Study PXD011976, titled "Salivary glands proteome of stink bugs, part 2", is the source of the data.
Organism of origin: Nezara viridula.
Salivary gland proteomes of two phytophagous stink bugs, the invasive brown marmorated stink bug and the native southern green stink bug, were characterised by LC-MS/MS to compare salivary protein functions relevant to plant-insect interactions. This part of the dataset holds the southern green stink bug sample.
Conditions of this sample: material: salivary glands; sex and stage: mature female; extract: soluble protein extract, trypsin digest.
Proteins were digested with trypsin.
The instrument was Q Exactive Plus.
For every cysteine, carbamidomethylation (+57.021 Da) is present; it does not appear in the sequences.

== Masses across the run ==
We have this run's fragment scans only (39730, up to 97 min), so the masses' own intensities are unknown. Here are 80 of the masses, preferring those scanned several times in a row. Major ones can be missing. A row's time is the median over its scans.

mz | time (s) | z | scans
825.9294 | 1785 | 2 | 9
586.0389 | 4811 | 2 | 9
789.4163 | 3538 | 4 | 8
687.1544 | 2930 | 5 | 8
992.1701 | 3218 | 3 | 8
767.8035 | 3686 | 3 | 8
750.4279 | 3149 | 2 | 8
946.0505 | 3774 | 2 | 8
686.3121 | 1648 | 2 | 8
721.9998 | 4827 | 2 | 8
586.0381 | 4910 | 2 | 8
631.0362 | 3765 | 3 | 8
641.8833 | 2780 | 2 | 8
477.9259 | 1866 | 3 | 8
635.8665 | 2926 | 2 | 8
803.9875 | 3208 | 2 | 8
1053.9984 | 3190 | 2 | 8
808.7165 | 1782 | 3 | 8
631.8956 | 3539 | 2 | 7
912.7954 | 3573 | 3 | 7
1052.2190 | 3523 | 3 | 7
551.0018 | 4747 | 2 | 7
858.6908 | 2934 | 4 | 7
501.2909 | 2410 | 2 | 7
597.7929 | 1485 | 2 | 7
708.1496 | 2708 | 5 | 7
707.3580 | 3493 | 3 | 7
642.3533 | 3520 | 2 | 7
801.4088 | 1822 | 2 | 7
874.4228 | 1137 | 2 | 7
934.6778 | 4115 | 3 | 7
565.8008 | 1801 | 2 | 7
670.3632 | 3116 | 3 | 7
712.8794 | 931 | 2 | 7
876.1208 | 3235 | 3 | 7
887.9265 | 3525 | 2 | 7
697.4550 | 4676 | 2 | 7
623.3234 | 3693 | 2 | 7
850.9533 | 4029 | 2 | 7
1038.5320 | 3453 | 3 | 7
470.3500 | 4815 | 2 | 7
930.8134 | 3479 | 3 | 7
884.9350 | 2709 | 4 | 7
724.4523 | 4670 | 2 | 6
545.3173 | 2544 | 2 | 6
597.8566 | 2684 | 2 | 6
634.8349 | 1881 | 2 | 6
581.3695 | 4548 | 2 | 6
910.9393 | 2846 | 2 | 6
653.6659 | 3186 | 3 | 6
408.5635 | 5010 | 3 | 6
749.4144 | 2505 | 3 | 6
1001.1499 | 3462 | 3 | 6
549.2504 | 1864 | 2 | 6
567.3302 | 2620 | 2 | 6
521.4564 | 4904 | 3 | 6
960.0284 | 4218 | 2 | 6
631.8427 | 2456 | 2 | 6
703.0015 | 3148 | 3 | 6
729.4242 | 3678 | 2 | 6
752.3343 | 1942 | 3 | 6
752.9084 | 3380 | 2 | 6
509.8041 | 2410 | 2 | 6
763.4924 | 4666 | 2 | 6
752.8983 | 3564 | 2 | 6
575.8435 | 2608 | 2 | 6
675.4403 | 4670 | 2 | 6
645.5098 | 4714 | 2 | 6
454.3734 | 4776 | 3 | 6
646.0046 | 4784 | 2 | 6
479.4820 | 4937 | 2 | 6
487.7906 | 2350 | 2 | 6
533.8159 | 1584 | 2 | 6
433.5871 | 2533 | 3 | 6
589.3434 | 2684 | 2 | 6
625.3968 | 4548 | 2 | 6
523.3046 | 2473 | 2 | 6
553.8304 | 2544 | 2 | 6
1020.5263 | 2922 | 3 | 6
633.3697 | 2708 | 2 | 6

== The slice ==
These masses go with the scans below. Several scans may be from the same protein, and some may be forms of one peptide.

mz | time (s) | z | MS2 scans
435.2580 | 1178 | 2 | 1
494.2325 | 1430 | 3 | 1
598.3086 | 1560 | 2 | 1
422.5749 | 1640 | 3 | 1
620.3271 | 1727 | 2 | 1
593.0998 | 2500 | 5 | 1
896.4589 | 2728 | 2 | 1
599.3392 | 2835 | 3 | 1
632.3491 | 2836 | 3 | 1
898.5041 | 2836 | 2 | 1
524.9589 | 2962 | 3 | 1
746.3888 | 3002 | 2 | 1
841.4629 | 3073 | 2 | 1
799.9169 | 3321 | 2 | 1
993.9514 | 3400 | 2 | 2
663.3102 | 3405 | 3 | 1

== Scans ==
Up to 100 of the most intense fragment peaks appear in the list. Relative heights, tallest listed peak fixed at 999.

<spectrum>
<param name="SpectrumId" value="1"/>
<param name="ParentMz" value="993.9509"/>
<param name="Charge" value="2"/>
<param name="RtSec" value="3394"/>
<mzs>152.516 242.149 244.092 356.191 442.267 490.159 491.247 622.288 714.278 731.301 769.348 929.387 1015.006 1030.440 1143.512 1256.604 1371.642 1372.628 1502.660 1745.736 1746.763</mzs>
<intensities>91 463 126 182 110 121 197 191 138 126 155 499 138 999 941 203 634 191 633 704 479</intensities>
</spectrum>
Annotated peaks: 491.247: y4, 622.288: y5, 769.348: y6, 929.387: y7, 1030.440: y8, 1143.512: y9, 1256.604: y10, 1371.642: y11, 1502.660: y12, 1745.736: y14, 242.149: b2, 356.191: b3, 731.301: b6, 714.278: b6-NH3, 244.092: int. NE, 490.159: int. NEMD
First choice: IQNEMDIITCFMENTK
Estimated probability: 99%

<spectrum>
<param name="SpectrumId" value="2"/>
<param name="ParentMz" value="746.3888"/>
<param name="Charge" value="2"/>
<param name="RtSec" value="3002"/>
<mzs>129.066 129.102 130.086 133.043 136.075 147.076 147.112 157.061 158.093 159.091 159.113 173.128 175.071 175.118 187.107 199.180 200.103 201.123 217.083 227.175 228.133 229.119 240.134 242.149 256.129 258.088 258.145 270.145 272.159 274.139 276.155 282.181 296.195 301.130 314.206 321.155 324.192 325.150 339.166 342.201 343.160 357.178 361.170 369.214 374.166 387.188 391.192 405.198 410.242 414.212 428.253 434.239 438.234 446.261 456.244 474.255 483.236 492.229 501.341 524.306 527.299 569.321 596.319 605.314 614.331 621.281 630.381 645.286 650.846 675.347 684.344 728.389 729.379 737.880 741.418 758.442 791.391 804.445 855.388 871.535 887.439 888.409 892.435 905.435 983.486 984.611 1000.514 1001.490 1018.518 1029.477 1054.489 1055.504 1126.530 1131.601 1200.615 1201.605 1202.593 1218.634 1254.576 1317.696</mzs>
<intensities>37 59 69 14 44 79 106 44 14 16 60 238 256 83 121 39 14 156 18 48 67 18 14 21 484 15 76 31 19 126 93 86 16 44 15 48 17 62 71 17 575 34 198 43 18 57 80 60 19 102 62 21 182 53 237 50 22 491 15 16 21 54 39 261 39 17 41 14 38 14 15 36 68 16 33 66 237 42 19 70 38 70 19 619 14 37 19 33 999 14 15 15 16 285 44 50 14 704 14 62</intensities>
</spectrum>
Annotated peaks: 147.112: y1, 276.155: y2, 405.198: y3, 492.229: y4, 605.314: y5, 791.391: y6, 905.435: y7, 1018.518: y8, 1131.601: y9, 1218.634: y10, 1317.696: y11, 175.071: b2, 274.139: b3, 361.170: b4, 474.255: b5, 129.102: y1-H2O, 130.086: y1-NH3, 258.145: y2-H2O, 387.188: y3-H2O, 888.409: y7-NH3, 1000.514: y8-H2O, 1001.490: y8-NH3, 1200.615: y10-H2O, 1201.605: y10-NH3, 650.846: y11-NH3^2, 157.061: b2-H2O, 256.129: b3-H2O, 343.160: b4-H2O, 456.244: b5-H2O, 147.076: a2, 446.261: a5, 737.880: precursor-NH3^2, 159.113: int. SV-CO, 173.128: int. SI-CO, 187.107: int. SV, 199.180: int. II-CO, 201.123: int. SI, 217.083: int. SE, 227.175: int. II, 228.133: int. IN, 296.195: int. SII-H2O, 301.130: int. NW, 314.206: int. SII, 414.212: int. INW, 428.253: int. SIIN, 527.299: int. IINW, 159.091: W immonium
First choice: SSVSIINWLSEEK
Estimated probability: 99%

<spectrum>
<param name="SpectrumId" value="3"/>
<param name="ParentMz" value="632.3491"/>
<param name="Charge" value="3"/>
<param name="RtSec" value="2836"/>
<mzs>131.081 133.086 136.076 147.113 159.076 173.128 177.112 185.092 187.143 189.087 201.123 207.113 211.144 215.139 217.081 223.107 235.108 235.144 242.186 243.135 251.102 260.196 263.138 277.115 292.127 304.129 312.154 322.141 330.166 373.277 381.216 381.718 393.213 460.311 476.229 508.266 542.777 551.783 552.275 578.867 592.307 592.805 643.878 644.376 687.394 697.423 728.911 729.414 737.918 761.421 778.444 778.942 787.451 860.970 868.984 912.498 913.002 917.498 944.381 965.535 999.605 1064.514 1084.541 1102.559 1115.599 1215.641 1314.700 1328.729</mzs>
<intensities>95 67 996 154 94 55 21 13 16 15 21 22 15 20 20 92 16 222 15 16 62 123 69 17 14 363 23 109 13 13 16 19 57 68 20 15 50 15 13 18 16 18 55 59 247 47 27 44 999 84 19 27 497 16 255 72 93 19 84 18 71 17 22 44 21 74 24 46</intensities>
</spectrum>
Annotated peaks: 147.113: y1, 260.196: y2, 373.277: y3, 187.143: y3^2, 460.311: y4, 999.605: y9, 643.878: y11^2, 687.394: y12^2, 737.918: y13^2, 787.451: y14^2, 868.984: y15^2, 912.498: y16^2, 159.076: b2, 322.141: b3, 242.186: y2-H2O, 728.911: y13-H2O^2, 778.444: y14-H2O^2, 778.942: y14-NH3^2, 304.129: b3-H2O, 131.081: a2, 173.128: int. VT-CO, 189.087: int. TS, 201.123: int. VT, 211.144: int. PI, 215.139: int. LE-CO, 217.081: int. ES, 223.107: int. SY-CO, 235.144: int. YV-CO, 243.135: int. LE, 251.102: int. SY, 263.138: int. YV, 312.154: int. SLE-H2O, 330.166: int. SLE, 476.229: int. TSMR, 136.076: Y immonium, 644.376: y11^2 isotope, 729.414: y13-H2O^2 isotope, 913.002: y16^2 isotope
First choice: ASYVTSMRPISLESLIK
Estimated probability: 99%

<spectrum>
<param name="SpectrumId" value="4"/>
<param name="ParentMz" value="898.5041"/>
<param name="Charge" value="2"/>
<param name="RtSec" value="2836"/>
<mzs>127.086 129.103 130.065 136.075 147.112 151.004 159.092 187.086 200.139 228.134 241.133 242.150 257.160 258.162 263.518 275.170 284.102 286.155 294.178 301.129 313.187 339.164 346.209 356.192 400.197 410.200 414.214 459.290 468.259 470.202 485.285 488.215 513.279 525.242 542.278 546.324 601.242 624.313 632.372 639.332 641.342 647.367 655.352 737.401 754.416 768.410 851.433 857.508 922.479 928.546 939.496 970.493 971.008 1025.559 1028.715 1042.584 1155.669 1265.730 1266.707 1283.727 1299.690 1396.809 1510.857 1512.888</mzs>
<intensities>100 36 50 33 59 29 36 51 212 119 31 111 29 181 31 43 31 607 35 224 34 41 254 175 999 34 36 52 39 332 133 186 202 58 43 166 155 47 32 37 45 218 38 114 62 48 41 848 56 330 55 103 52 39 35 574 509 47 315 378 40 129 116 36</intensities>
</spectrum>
Annotated peaks: 147.112: y1, 275.170: y2, 346.209: y3, 459.290: y4, 546.324: y5, 647.367: y6, 857.508: y8, 928.546: y9, 1042.584: y10, 1155.669: y11, 1283.727: y12, 1396.809: y13, 1510.857: y14, 286.155: b2, 400.197: b3, 513.279: b4, 641.342: b5, 754.416: b6, 939.496: b8, 129.103: y1-H2O, 257.160: y2-H2O, 1025.559: y10-NH3, 1265.730: y12-H2O, 1266.707: y12-NH3, 624.313: b5-NH3, 737.401: b6-NH3, 851.433: b7-NH3, 922.479: b8-NH3, 258.162: a2, 485.285: a4, 200.139: int. NI-CO, 228.134: int. NI, 242.150: int. IQ, 301.129: int. WN, 313.187: int. IAQ, 356.192: int. NIQ, 414.214: int. WNI, 159.092: W immonium
First choice: VWNIQLNAPITSIAQK
Estimated probability: 99%

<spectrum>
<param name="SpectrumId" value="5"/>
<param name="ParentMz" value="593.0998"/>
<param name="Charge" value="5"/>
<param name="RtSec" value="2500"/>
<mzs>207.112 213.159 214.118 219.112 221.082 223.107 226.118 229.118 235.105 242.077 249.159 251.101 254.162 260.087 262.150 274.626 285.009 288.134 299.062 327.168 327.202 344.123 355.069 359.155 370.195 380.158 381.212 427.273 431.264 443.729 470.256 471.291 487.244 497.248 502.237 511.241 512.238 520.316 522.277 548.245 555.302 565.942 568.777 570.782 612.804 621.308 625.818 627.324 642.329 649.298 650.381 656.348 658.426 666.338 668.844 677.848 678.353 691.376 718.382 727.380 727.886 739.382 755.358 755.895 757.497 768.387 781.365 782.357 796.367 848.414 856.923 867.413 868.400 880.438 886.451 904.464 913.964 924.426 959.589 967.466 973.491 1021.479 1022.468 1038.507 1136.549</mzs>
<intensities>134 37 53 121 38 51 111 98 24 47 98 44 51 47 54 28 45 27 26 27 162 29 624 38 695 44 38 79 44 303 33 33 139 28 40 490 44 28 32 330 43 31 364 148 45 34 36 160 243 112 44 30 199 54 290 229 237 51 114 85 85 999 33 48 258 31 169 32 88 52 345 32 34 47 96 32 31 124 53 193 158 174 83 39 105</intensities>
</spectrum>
Annotated peaks: 262.150: y2, 555.302: y5, 642.329: y6, 739.382: y7, 370.195: y7^2, 886.451: y8, 443.729: y8^2, 973.491: y9, 487.244: y9^2, 1136.549: y10, 568.777: y10^2, 254.162: b2, 522.277: b5, 497.248: b9^2, 570.782: b10^2, 627.324: b11^2, 677.848: b12^2, 727.380: b13^2, 755.895: b14^2, 856.923: b16^2, 1038.507: b19^2, 668.844: b12-H2O^2, 718.382: b13-H2O^2, 848.414: b16-NH3^2, 904.464: b17-H2O^2, 207.112: int. SF-CO, 223.107: int. YS-CO, 229.118: int. DI, 235.105: int. SF, 242.077: int. GSD-H2O, 251.101: int. YS, 260.087: int. GSD, 359.155: int. VGSD, 678.353: b12^2 isotope, 727.886: b13^2 isotope
First choice: RPPGNKPDMFLTVGSDIYSFPSGHVSR
Estimated probability: 99%

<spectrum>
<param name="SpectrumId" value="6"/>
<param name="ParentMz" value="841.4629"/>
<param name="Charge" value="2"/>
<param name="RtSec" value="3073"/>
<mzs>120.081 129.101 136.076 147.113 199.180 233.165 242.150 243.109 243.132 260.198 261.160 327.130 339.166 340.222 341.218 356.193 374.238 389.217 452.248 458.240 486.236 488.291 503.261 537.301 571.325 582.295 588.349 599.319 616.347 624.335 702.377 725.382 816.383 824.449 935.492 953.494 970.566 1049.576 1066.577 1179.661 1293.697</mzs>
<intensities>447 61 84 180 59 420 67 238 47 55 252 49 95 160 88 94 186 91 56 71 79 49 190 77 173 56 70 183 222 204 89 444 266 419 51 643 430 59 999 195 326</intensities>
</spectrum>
Annotated peaks: 147.113: y1, 260.198: y2, 374.238: y3, 537.301: y4, 624.335: y5, 725.382: y6, 824.449: y7, 953.494: y8, 1066.577: y9, 1179.661: y10, 1293.697: y11, 261.160: b2, 389.217: b3, 503.261: b4, 616.347: b5, 129.101: y1-H2O, 702.377: y12-H2O^2, 486.236: b4-NH3, 599.319: b5-NH3, 233.165: a2, 588.349: a5, 242.150: int. LQ, 243.109: int. QN, 243.132: int. LE, 341.218: int. NLL, 356.193: int. LQN, 120.081: F immonium, 136.076: Y immonium
First choice: FLQNLLEVTSYNIK
Estimated probability: 99%

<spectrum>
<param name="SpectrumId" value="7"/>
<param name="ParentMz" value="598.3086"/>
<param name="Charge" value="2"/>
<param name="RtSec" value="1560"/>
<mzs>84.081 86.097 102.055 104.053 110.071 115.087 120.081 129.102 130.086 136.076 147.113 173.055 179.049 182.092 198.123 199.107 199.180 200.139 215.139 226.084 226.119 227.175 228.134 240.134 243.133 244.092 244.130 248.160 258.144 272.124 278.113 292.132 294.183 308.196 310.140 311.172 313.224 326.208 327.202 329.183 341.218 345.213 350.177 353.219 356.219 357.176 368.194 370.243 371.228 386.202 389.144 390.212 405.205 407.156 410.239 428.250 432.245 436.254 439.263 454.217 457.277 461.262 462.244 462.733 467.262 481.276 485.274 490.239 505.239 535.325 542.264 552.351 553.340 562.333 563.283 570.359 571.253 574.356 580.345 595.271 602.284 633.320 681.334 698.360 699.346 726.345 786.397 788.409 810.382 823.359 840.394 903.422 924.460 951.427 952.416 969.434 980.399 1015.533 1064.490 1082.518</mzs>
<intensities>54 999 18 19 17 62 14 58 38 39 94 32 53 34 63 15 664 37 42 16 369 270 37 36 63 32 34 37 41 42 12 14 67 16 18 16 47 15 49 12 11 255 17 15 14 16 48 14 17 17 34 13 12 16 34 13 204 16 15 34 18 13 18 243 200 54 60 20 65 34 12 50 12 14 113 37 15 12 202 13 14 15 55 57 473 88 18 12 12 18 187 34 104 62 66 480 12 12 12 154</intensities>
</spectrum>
Annotated peaks: 147.113: y1, 248.160: y2, 345.213: y3, 432.245: y4, 563.283: y5, 726.345: y6, 840.394: y7, 969.434: y8, 1082.518: y9, 227.175: b2, 356.219: b3, 633.320: b5, 129.102: y1-H2O, 130.086: y1-NH3, 327.202: y3-H2O, 823.359: y7-NH3, 951.427: y8-H2O, 952.416: y8-NH3, 199.180: a2, 199.107: int. PT, 215.139: int. LE-CO, 226.084: int. EN-H2O, 243.133: int. LE, 244.092: int. EN, 278.113: int. NY, 357.176: int. LEN, 389.144: int. ENY-H2O, 407.156: int. ENY, 84.081: K-NH3 immonium, 86.097: L/I immonium, 102.055: E immonium, 104.053: M immonium, 136.076: Y immonium
First choice: ILENYMSPTK
Estimated probability: 90%

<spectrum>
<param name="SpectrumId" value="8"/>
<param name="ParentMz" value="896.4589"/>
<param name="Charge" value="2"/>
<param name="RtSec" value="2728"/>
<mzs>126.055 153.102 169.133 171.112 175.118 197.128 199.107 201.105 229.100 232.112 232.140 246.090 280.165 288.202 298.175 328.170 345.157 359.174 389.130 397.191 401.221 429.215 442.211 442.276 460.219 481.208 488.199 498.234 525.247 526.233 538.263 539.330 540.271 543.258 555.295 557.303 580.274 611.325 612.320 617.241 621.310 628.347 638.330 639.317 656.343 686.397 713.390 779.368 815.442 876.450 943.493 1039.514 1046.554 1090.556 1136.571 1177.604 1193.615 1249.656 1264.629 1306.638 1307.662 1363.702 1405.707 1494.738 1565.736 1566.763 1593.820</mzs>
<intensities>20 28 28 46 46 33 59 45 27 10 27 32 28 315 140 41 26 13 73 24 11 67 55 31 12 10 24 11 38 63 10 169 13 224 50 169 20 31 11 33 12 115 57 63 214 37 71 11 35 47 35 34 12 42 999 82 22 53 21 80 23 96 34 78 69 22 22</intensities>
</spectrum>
Annotated peaks: 175.118: y1, 288.202: y2, 557.303: y5, 713.390: y7, 876.450: y8, 1039.514: y9, 1136.571: y10, 1249.656: y11, 1363.702: y12, 1494.738: y13, 199.107: b2, 298.175: b3, 429.215: b4, 543.258: b5, 656.343: b6, 540.271: y5-NH3, 280.165: b3-H2O, 525.247: b5-H2O, 526.233: b5-NH3, 638.330: b6-H2O, 639.317: b6-NH3, 171.112: a2, 401.221: a4, 628.347: a6, 169.133: int. PV-CO, 197.128: int. PV, 246.090: int. MN, 328.170: int. PVM, 345.157: int. VMN, 359.174: int. MNI, 442.211: int. PVMN, 481.208: int. PYYG, 555.295: int. PVMNI, 580.274: int. PYYGV
First choice: TPVMNIPYYGVPGDLR
Estimated probability: 99%

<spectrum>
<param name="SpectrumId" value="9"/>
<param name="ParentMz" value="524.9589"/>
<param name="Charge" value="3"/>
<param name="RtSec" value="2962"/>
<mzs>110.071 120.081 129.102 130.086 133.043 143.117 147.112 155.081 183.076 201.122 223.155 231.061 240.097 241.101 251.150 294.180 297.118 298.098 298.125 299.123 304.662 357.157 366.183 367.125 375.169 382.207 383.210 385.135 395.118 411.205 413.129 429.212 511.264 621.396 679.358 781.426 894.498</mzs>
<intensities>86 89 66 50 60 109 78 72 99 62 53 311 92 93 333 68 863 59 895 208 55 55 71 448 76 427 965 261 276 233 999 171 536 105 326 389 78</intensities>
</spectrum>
Annotated peaks: 147.112: y1, 294.180: y2, 621.396: y5, 781.426: y6, 251.150: b2, 511.264: b4, 304.662: b5^2, 679.358: b6, 129.102: y1-H2O, 130.086: y1-NH3, 382.207: y6-H2O^2, 223.155: a2, 357.157: int. ICT-H2O, 375.169: int. ICT, 429.212: int. PYPA, 110.071: H immonium, 120.081: F immonium, 133.043: C(cam) immonium
First choice: HLPYPAICTLLFK
Estimated probability: 99%

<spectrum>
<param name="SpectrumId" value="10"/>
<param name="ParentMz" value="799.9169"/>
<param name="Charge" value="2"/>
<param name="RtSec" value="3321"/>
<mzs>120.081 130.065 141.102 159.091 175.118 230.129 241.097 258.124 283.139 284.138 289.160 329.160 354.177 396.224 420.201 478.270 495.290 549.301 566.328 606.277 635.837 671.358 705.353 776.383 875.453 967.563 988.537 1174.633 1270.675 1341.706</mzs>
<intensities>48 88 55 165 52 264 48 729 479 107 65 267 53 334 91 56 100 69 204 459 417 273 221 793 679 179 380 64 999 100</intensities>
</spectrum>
Annotated peaks: 175.118: y1, 289.160: y2, 420.201: y3, 606.277: y4, 705.353: y5, 776.383: y6, 875.453: y7, 988.537: y8, 1270.675: y11, 635.837: y11^2, 1341.706: y12, 671.358: y12^2, 258.124: b2, 329.160: b3, 230.129: a2, 283.139: int. PGQ, 354.177: int. APGQ, 396.224: int. PGQL, 495.290: int. PGQLV, 566.328: int. PGQLVA, 159.091: W immonium
First choice: WAAPGQLVAVWMNR
Estimated probability: 99%

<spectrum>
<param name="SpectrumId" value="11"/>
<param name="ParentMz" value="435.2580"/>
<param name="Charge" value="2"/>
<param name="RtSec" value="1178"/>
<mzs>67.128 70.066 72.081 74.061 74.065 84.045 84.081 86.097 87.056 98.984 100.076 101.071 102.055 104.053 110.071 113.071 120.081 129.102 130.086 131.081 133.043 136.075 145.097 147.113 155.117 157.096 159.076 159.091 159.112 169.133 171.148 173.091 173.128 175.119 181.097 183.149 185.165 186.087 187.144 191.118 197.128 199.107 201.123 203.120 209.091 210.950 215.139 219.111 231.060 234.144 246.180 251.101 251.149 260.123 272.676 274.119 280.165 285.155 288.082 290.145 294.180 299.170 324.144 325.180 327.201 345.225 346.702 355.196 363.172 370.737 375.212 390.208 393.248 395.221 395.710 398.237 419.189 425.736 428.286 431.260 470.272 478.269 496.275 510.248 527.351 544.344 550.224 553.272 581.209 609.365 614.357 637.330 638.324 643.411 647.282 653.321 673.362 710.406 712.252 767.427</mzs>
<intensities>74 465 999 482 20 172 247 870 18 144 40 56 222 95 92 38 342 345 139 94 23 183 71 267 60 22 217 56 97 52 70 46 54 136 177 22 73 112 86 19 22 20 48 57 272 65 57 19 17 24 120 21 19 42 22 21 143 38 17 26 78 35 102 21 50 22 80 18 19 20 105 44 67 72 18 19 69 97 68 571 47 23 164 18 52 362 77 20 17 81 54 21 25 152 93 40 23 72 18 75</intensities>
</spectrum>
Annotated peaks: 147.113: y1, 246.180: y2, 431.260: y4, 544.344: y5, 272.676: y5^2, 643.411: y6, 370.737: y7^2, 496.275: b5, 129.102: y1-H2O, 130.086: y1-NH3, 209.091: b2-H2O, 478.269: b5-H2O, 102.055: a1, 199.107: a2, 169.133: int. PV-CO, 186.087: int. GQ, 197.128: int. PV, 285.155: int. GQV, 299.170: int. LGQ, 398.237: int. VLGQ, 70.066: P immonium, 72.081: V immonium, 84.045: E-H2O immonium, 84.081: K-NH3 immonium, 86.097: L/I immonium, 101.071: Q immonium
First choice: EPVLGQVK
Estimated probability: 99%

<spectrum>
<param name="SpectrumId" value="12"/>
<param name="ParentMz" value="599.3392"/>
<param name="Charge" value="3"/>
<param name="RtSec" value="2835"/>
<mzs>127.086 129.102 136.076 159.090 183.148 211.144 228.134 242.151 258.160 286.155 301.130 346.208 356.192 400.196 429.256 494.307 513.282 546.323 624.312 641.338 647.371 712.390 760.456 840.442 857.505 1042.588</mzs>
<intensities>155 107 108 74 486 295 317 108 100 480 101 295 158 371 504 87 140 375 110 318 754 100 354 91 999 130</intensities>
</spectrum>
The same neutral mass as scan 4, at another charge and at about the same time. Recurring here: that scan's b3, b4, b5, y3, y5, y6, y8 and y10.
Annotated peaks: 346.208: y3, 546.323: y5, 647.371: y6, 760.456: y7, 857.505: y8, 429.256: y8^2, 1042.588: y10, 286.155: b2, 400.196: b3, 513.282: b4, 641.338: b5, 129.102: y1-H2O, 624.312: b5-NH3, 258.160: a2, 183.148: int. PI-CO, 211.144: int. PI, 228.134: int. NI, 242.151: int. IQ, 301.130: int. WN, 356.192: int. NIQ, 159.090: W immonium
First choice: VWNIQLNAPITSIAQK
Estimated probability: 99%

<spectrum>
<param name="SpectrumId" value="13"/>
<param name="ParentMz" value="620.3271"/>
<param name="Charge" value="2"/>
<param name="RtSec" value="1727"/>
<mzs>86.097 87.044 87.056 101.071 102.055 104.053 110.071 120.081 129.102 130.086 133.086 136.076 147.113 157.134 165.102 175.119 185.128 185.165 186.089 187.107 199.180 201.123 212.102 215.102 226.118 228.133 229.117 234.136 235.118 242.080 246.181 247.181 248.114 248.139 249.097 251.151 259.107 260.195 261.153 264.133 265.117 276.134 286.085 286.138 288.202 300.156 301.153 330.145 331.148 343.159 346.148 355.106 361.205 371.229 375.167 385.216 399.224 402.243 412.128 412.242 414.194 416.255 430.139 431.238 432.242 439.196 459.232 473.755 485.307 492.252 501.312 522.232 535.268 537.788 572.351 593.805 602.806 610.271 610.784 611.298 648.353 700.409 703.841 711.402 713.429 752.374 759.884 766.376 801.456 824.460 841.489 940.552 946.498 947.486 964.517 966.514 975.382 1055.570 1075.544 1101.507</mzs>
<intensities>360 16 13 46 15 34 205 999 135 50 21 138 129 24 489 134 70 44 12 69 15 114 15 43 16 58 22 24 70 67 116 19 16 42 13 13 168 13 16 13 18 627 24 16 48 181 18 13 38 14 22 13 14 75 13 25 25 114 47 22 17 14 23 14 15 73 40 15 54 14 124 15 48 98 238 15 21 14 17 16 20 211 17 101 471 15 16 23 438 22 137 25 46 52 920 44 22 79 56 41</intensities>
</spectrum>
Annotated peaks: 175.119: y1, 288.202: y2, 402.243: y3, 501.312: y4, 572.351: y5, 700.409: y6, 801.456: y7, 964.517: y8, 276.134: b2, 439.196: b3, 385.216: y3-NH3, 946.498: y8-H2O, 947.486: y8-NH3, 473.755: y8-H2O^2, 1075.544: y9-NH3, 537.788: y9-H2O^2, 259.107: b2-NH3, 522.232: b4-H2O, 248.139: a2, 228.133: int. NI, 265.117: int. YT, 86.097: L/I immonium, 87.056: N immonium, 101.071: Q immonium, 120.081: F immonium, 136.076: Y immonium
First choice: FQYTQAVNIR
Estimated probability: 99%

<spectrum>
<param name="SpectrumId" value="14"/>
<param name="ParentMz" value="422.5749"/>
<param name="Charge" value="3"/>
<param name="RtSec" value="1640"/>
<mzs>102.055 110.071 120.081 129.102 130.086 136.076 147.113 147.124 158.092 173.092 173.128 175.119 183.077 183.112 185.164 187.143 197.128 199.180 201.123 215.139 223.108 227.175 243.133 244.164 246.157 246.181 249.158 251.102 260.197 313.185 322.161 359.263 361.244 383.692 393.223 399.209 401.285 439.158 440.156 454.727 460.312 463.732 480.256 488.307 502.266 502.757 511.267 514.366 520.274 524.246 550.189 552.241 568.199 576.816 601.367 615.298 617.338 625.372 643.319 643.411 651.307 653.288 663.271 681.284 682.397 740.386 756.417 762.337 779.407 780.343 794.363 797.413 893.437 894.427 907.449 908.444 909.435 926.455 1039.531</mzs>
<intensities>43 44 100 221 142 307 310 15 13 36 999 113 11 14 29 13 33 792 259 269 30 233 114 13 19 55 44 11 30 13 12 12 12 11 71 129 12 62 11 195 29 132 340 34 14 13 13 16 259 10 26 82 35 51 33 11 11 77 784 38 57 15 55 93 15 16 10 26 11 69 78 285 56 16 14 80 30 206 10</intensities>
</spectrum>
Annotated peaks: 147.113: y1, 246.181: y2, 359.263: y3, 488.307: y4, 625.372: y5, 313.185: y5^2, 740.386: y6, 797.413: y7, 399.209: y7^2, 926.455: y8, 463.732: y8^2, 1039.531: y9, 520.274: y9^2, 576.816: y10^2, 227.175: b2, 907.449: b8, 129.102: y1-H2O, 130.086: y1-NH3, 779.407: y7-H2O, 908.444: y8-H2O, 909.435: y8-NH3, 454.727: y8-H2O^2, 511.267: y9-H2O^2, 199.180: a2, 439.158: int. EGDH, 102.055: E immonium, 110.071: H immonium
First choice: LLLEGDHEIVK
Estimated probability: 99%

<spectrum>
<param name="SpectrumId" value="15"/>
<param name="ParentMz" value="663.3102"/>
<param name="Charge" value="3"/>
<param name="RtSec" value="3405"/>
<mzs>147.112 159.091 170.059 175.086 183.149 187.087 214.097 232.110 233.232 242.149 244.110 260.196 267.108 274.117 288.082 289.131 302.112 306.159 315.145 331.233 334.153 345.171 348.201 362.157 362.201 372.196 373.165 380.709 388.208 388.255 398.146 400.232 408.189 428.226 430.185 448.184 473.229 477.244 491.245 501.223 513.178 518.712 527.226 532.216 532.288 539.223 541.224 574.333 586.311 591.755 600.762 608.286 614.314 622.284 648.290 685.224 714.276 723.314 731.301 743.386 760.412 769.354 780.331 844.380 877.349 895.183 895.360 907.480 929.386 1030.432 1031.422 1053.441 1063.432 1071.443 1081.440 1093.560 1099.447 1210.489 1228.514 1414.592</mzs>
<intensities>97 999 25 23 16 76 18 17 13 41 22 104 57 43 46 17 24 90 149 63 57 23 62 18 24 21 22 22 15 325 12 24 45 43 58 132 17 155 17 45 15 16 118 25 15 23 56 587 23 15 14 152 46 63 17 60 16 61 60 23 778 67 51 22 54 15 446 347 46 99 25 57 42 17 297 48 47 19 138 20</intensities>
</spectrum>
Annotated peaks: 147.112: y1, 362.201: y3, 491.245: y4, 622.284: y5, 769.354: y6, 929.386: y7, 1030.432: y8, 242.149: b2, 731.301: b6, 844.380: b7, 714.276: b6-NH3
First choice: IQNEMDIITCFMENTK isolated at M+1
Estimated probability: 90%
Likely co-fragmented peptide: PLHEMNGDWFWWGALK (3+), giving 260.196: y2, 331.233: y3, 348.201: b3, 388.255: y4, 477.244: b4, 574.333: y5, 608.286: b5, 760.412: y6, 907.480: y7, 1093.560: y8

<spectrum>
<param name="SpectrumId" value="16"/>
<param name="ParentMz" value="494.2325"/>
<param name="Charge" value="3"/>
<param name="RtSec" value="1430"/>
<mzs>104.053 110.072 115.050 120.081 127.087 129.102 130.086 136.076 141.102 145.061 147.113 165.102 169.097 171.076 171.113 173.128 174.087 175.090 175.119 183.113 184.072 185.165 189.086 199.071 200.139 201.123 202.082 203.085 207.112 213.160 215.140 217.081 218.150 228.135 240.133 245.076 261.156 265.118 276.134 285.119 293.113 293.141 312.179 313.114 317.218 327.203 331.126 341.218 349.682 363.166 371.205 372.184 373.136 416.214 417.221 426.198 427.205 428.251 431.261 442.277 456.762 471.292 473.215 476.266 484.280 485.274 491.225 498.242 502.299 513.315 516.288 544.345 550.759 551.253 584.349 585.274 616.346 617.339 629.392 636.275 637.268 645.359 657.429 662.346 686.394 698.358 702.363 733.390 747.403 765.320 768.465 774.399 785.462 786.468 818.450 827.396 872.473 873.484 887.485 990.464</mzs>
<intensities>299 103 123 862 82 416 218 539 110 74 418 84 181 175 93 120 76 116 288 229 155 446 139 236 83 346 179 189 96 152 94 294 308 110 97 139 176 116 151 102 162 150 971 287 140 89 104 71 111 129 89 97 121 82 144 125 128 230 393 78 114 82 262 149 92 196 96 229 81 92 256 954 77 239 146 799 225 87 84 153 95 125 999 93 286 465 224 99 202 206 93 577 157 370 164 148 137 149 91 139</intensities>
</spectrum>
Annotated peaks: 175.119: y1, 312.179: y2, 427.205: y3, 498.242: y4, 585.274: y5, 293.141: y5^2, 698.358: y6, 349.682: y6^2, 827.396: y7, 990.464: y8, 363.166: b3, 491.225: b4, 550.759: y9-H2O^2, 551.253: y9-NH3^2, 199.071: b2-NH3, 473.215: b4-H2O, 636.275: b5-H2O, 637.268: b5-NH3, 765.320: b6-H2O, 110.072: H immonium, 120.081: F immonium, 136.076: Y immonium
First choice: QSFQYELSADHR
Estimated probability: 99%
Likely co-fragmented peptide: GGSELLNVAK (2+), giving 115.050: b2, 147.113: y1, 202.082: b3, 218.150: y2, 317.218: y3, 331.126: b4, 431.261: y4, 544.345: y5, 657.429: y6, 786.468: y7

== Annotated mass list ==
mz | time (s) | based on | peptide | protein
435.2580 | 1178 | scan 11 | EPVLGQVK | Venom dipeptidyl peptidase 4 (A0A9P0E667)
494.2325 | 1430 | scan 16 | QSFQYELSADHR | Venom dipeptidyl peptidase 4 (A0A9P0E667)
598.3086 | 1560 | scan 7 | ILENYMSPTK | Phosphatidic acid phosphatase type 2/haloperoxidase domain-containing protein (A0A9P0H2P7)
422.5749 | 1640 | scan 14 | LLLEGDHEIVK | Venom dipeptidyl peptidase 4 (A0A9P0E667)
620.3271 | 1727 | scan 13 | FQYTQAVNIR | Venom dipeptidyl peptidase 4 (A0A9P0E667)
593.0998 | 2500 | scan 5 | RPPGNKPDMFLTVGSDIYSFPSGHVSR | Phosphatidic acid phosphatase type 2/haloperoxidase domain-containing protein (A0A9P0H2P7)
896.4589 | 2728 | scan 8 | TPVMNIPYYGVPGDLR | Venom dipeptidyl peptidase 4 (A0A9P0E667)
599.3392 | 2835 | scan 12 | VWNIQLNAPITSIAQK | ER membrane protein complex subunit 1 (A0A9P0MXK6)
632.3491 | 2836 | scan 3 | ASYVTSMRPISLESLIK | Venom dipeptidyl peptidase 4 (A0A9P0E667)
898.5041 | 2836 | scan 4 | VWNIQLNAPITSIAQK | ER membrane protein complex subunit 1 (A0A9P0MXK6)
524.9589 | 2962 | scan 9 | HLPYPAICTLLFK | ER membrane protein complex subunit 1 (A0A9P0MXK6)
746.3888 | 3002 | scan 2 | SSVSIINWLSEEK | Phosphatidic acid phosphatase type 2/haloperoxidase domain-containing protein (A0A9P0H2P7)
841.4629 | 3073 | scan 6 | FLQNLLEVTSYNIK | ER membrane protein complex subunit 1 (A0A9P0MXK6)
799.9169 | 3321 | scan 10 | WAAPGQLVAVWMNR | Venom dipeptidyl peptidase 4 (A0A9P0E667)
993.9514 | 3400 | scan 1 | IQNEMDIITCFMENTK | Venom dipeptidyl peptidase 4 (A0A9P0E667)
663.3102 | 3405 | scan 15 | IQNEMDIITCFMENTK isolated at M+1 | Venom dipeptidyl peptidase 4 (A0A9P0E667)

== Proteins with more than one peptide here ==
- Scans 1, 3, 8, 10, 11, 13, 14, 15 and 16: 8 peptides of Venom dipeptidyl peptidase 4 (NEZAVI_LOCUS2563, A0A9P0E667). These scans cover residues 80-96, 134-156, 283-308 and 347-384 of its 814 residues.
- Scans 2, 5 and 7: 3 peptides of Phosphatidic acid phosphatase type 2/haloperoxidase domain-containing protein (NEZAVI_LOCUS1604, A0A9P0H2P7). These scans cover residues 28-37, 99-125 and 192-204 of its 219 residues.
- Scans 4, 6, 9 and 12: 3 peptides of ER membrane protein complex subunit 1 (NEZAVI_LOCUS15566, A0A9P0MXK6). These scans cover residues 151-164, 484-496 and 600-615 of its 890 residues.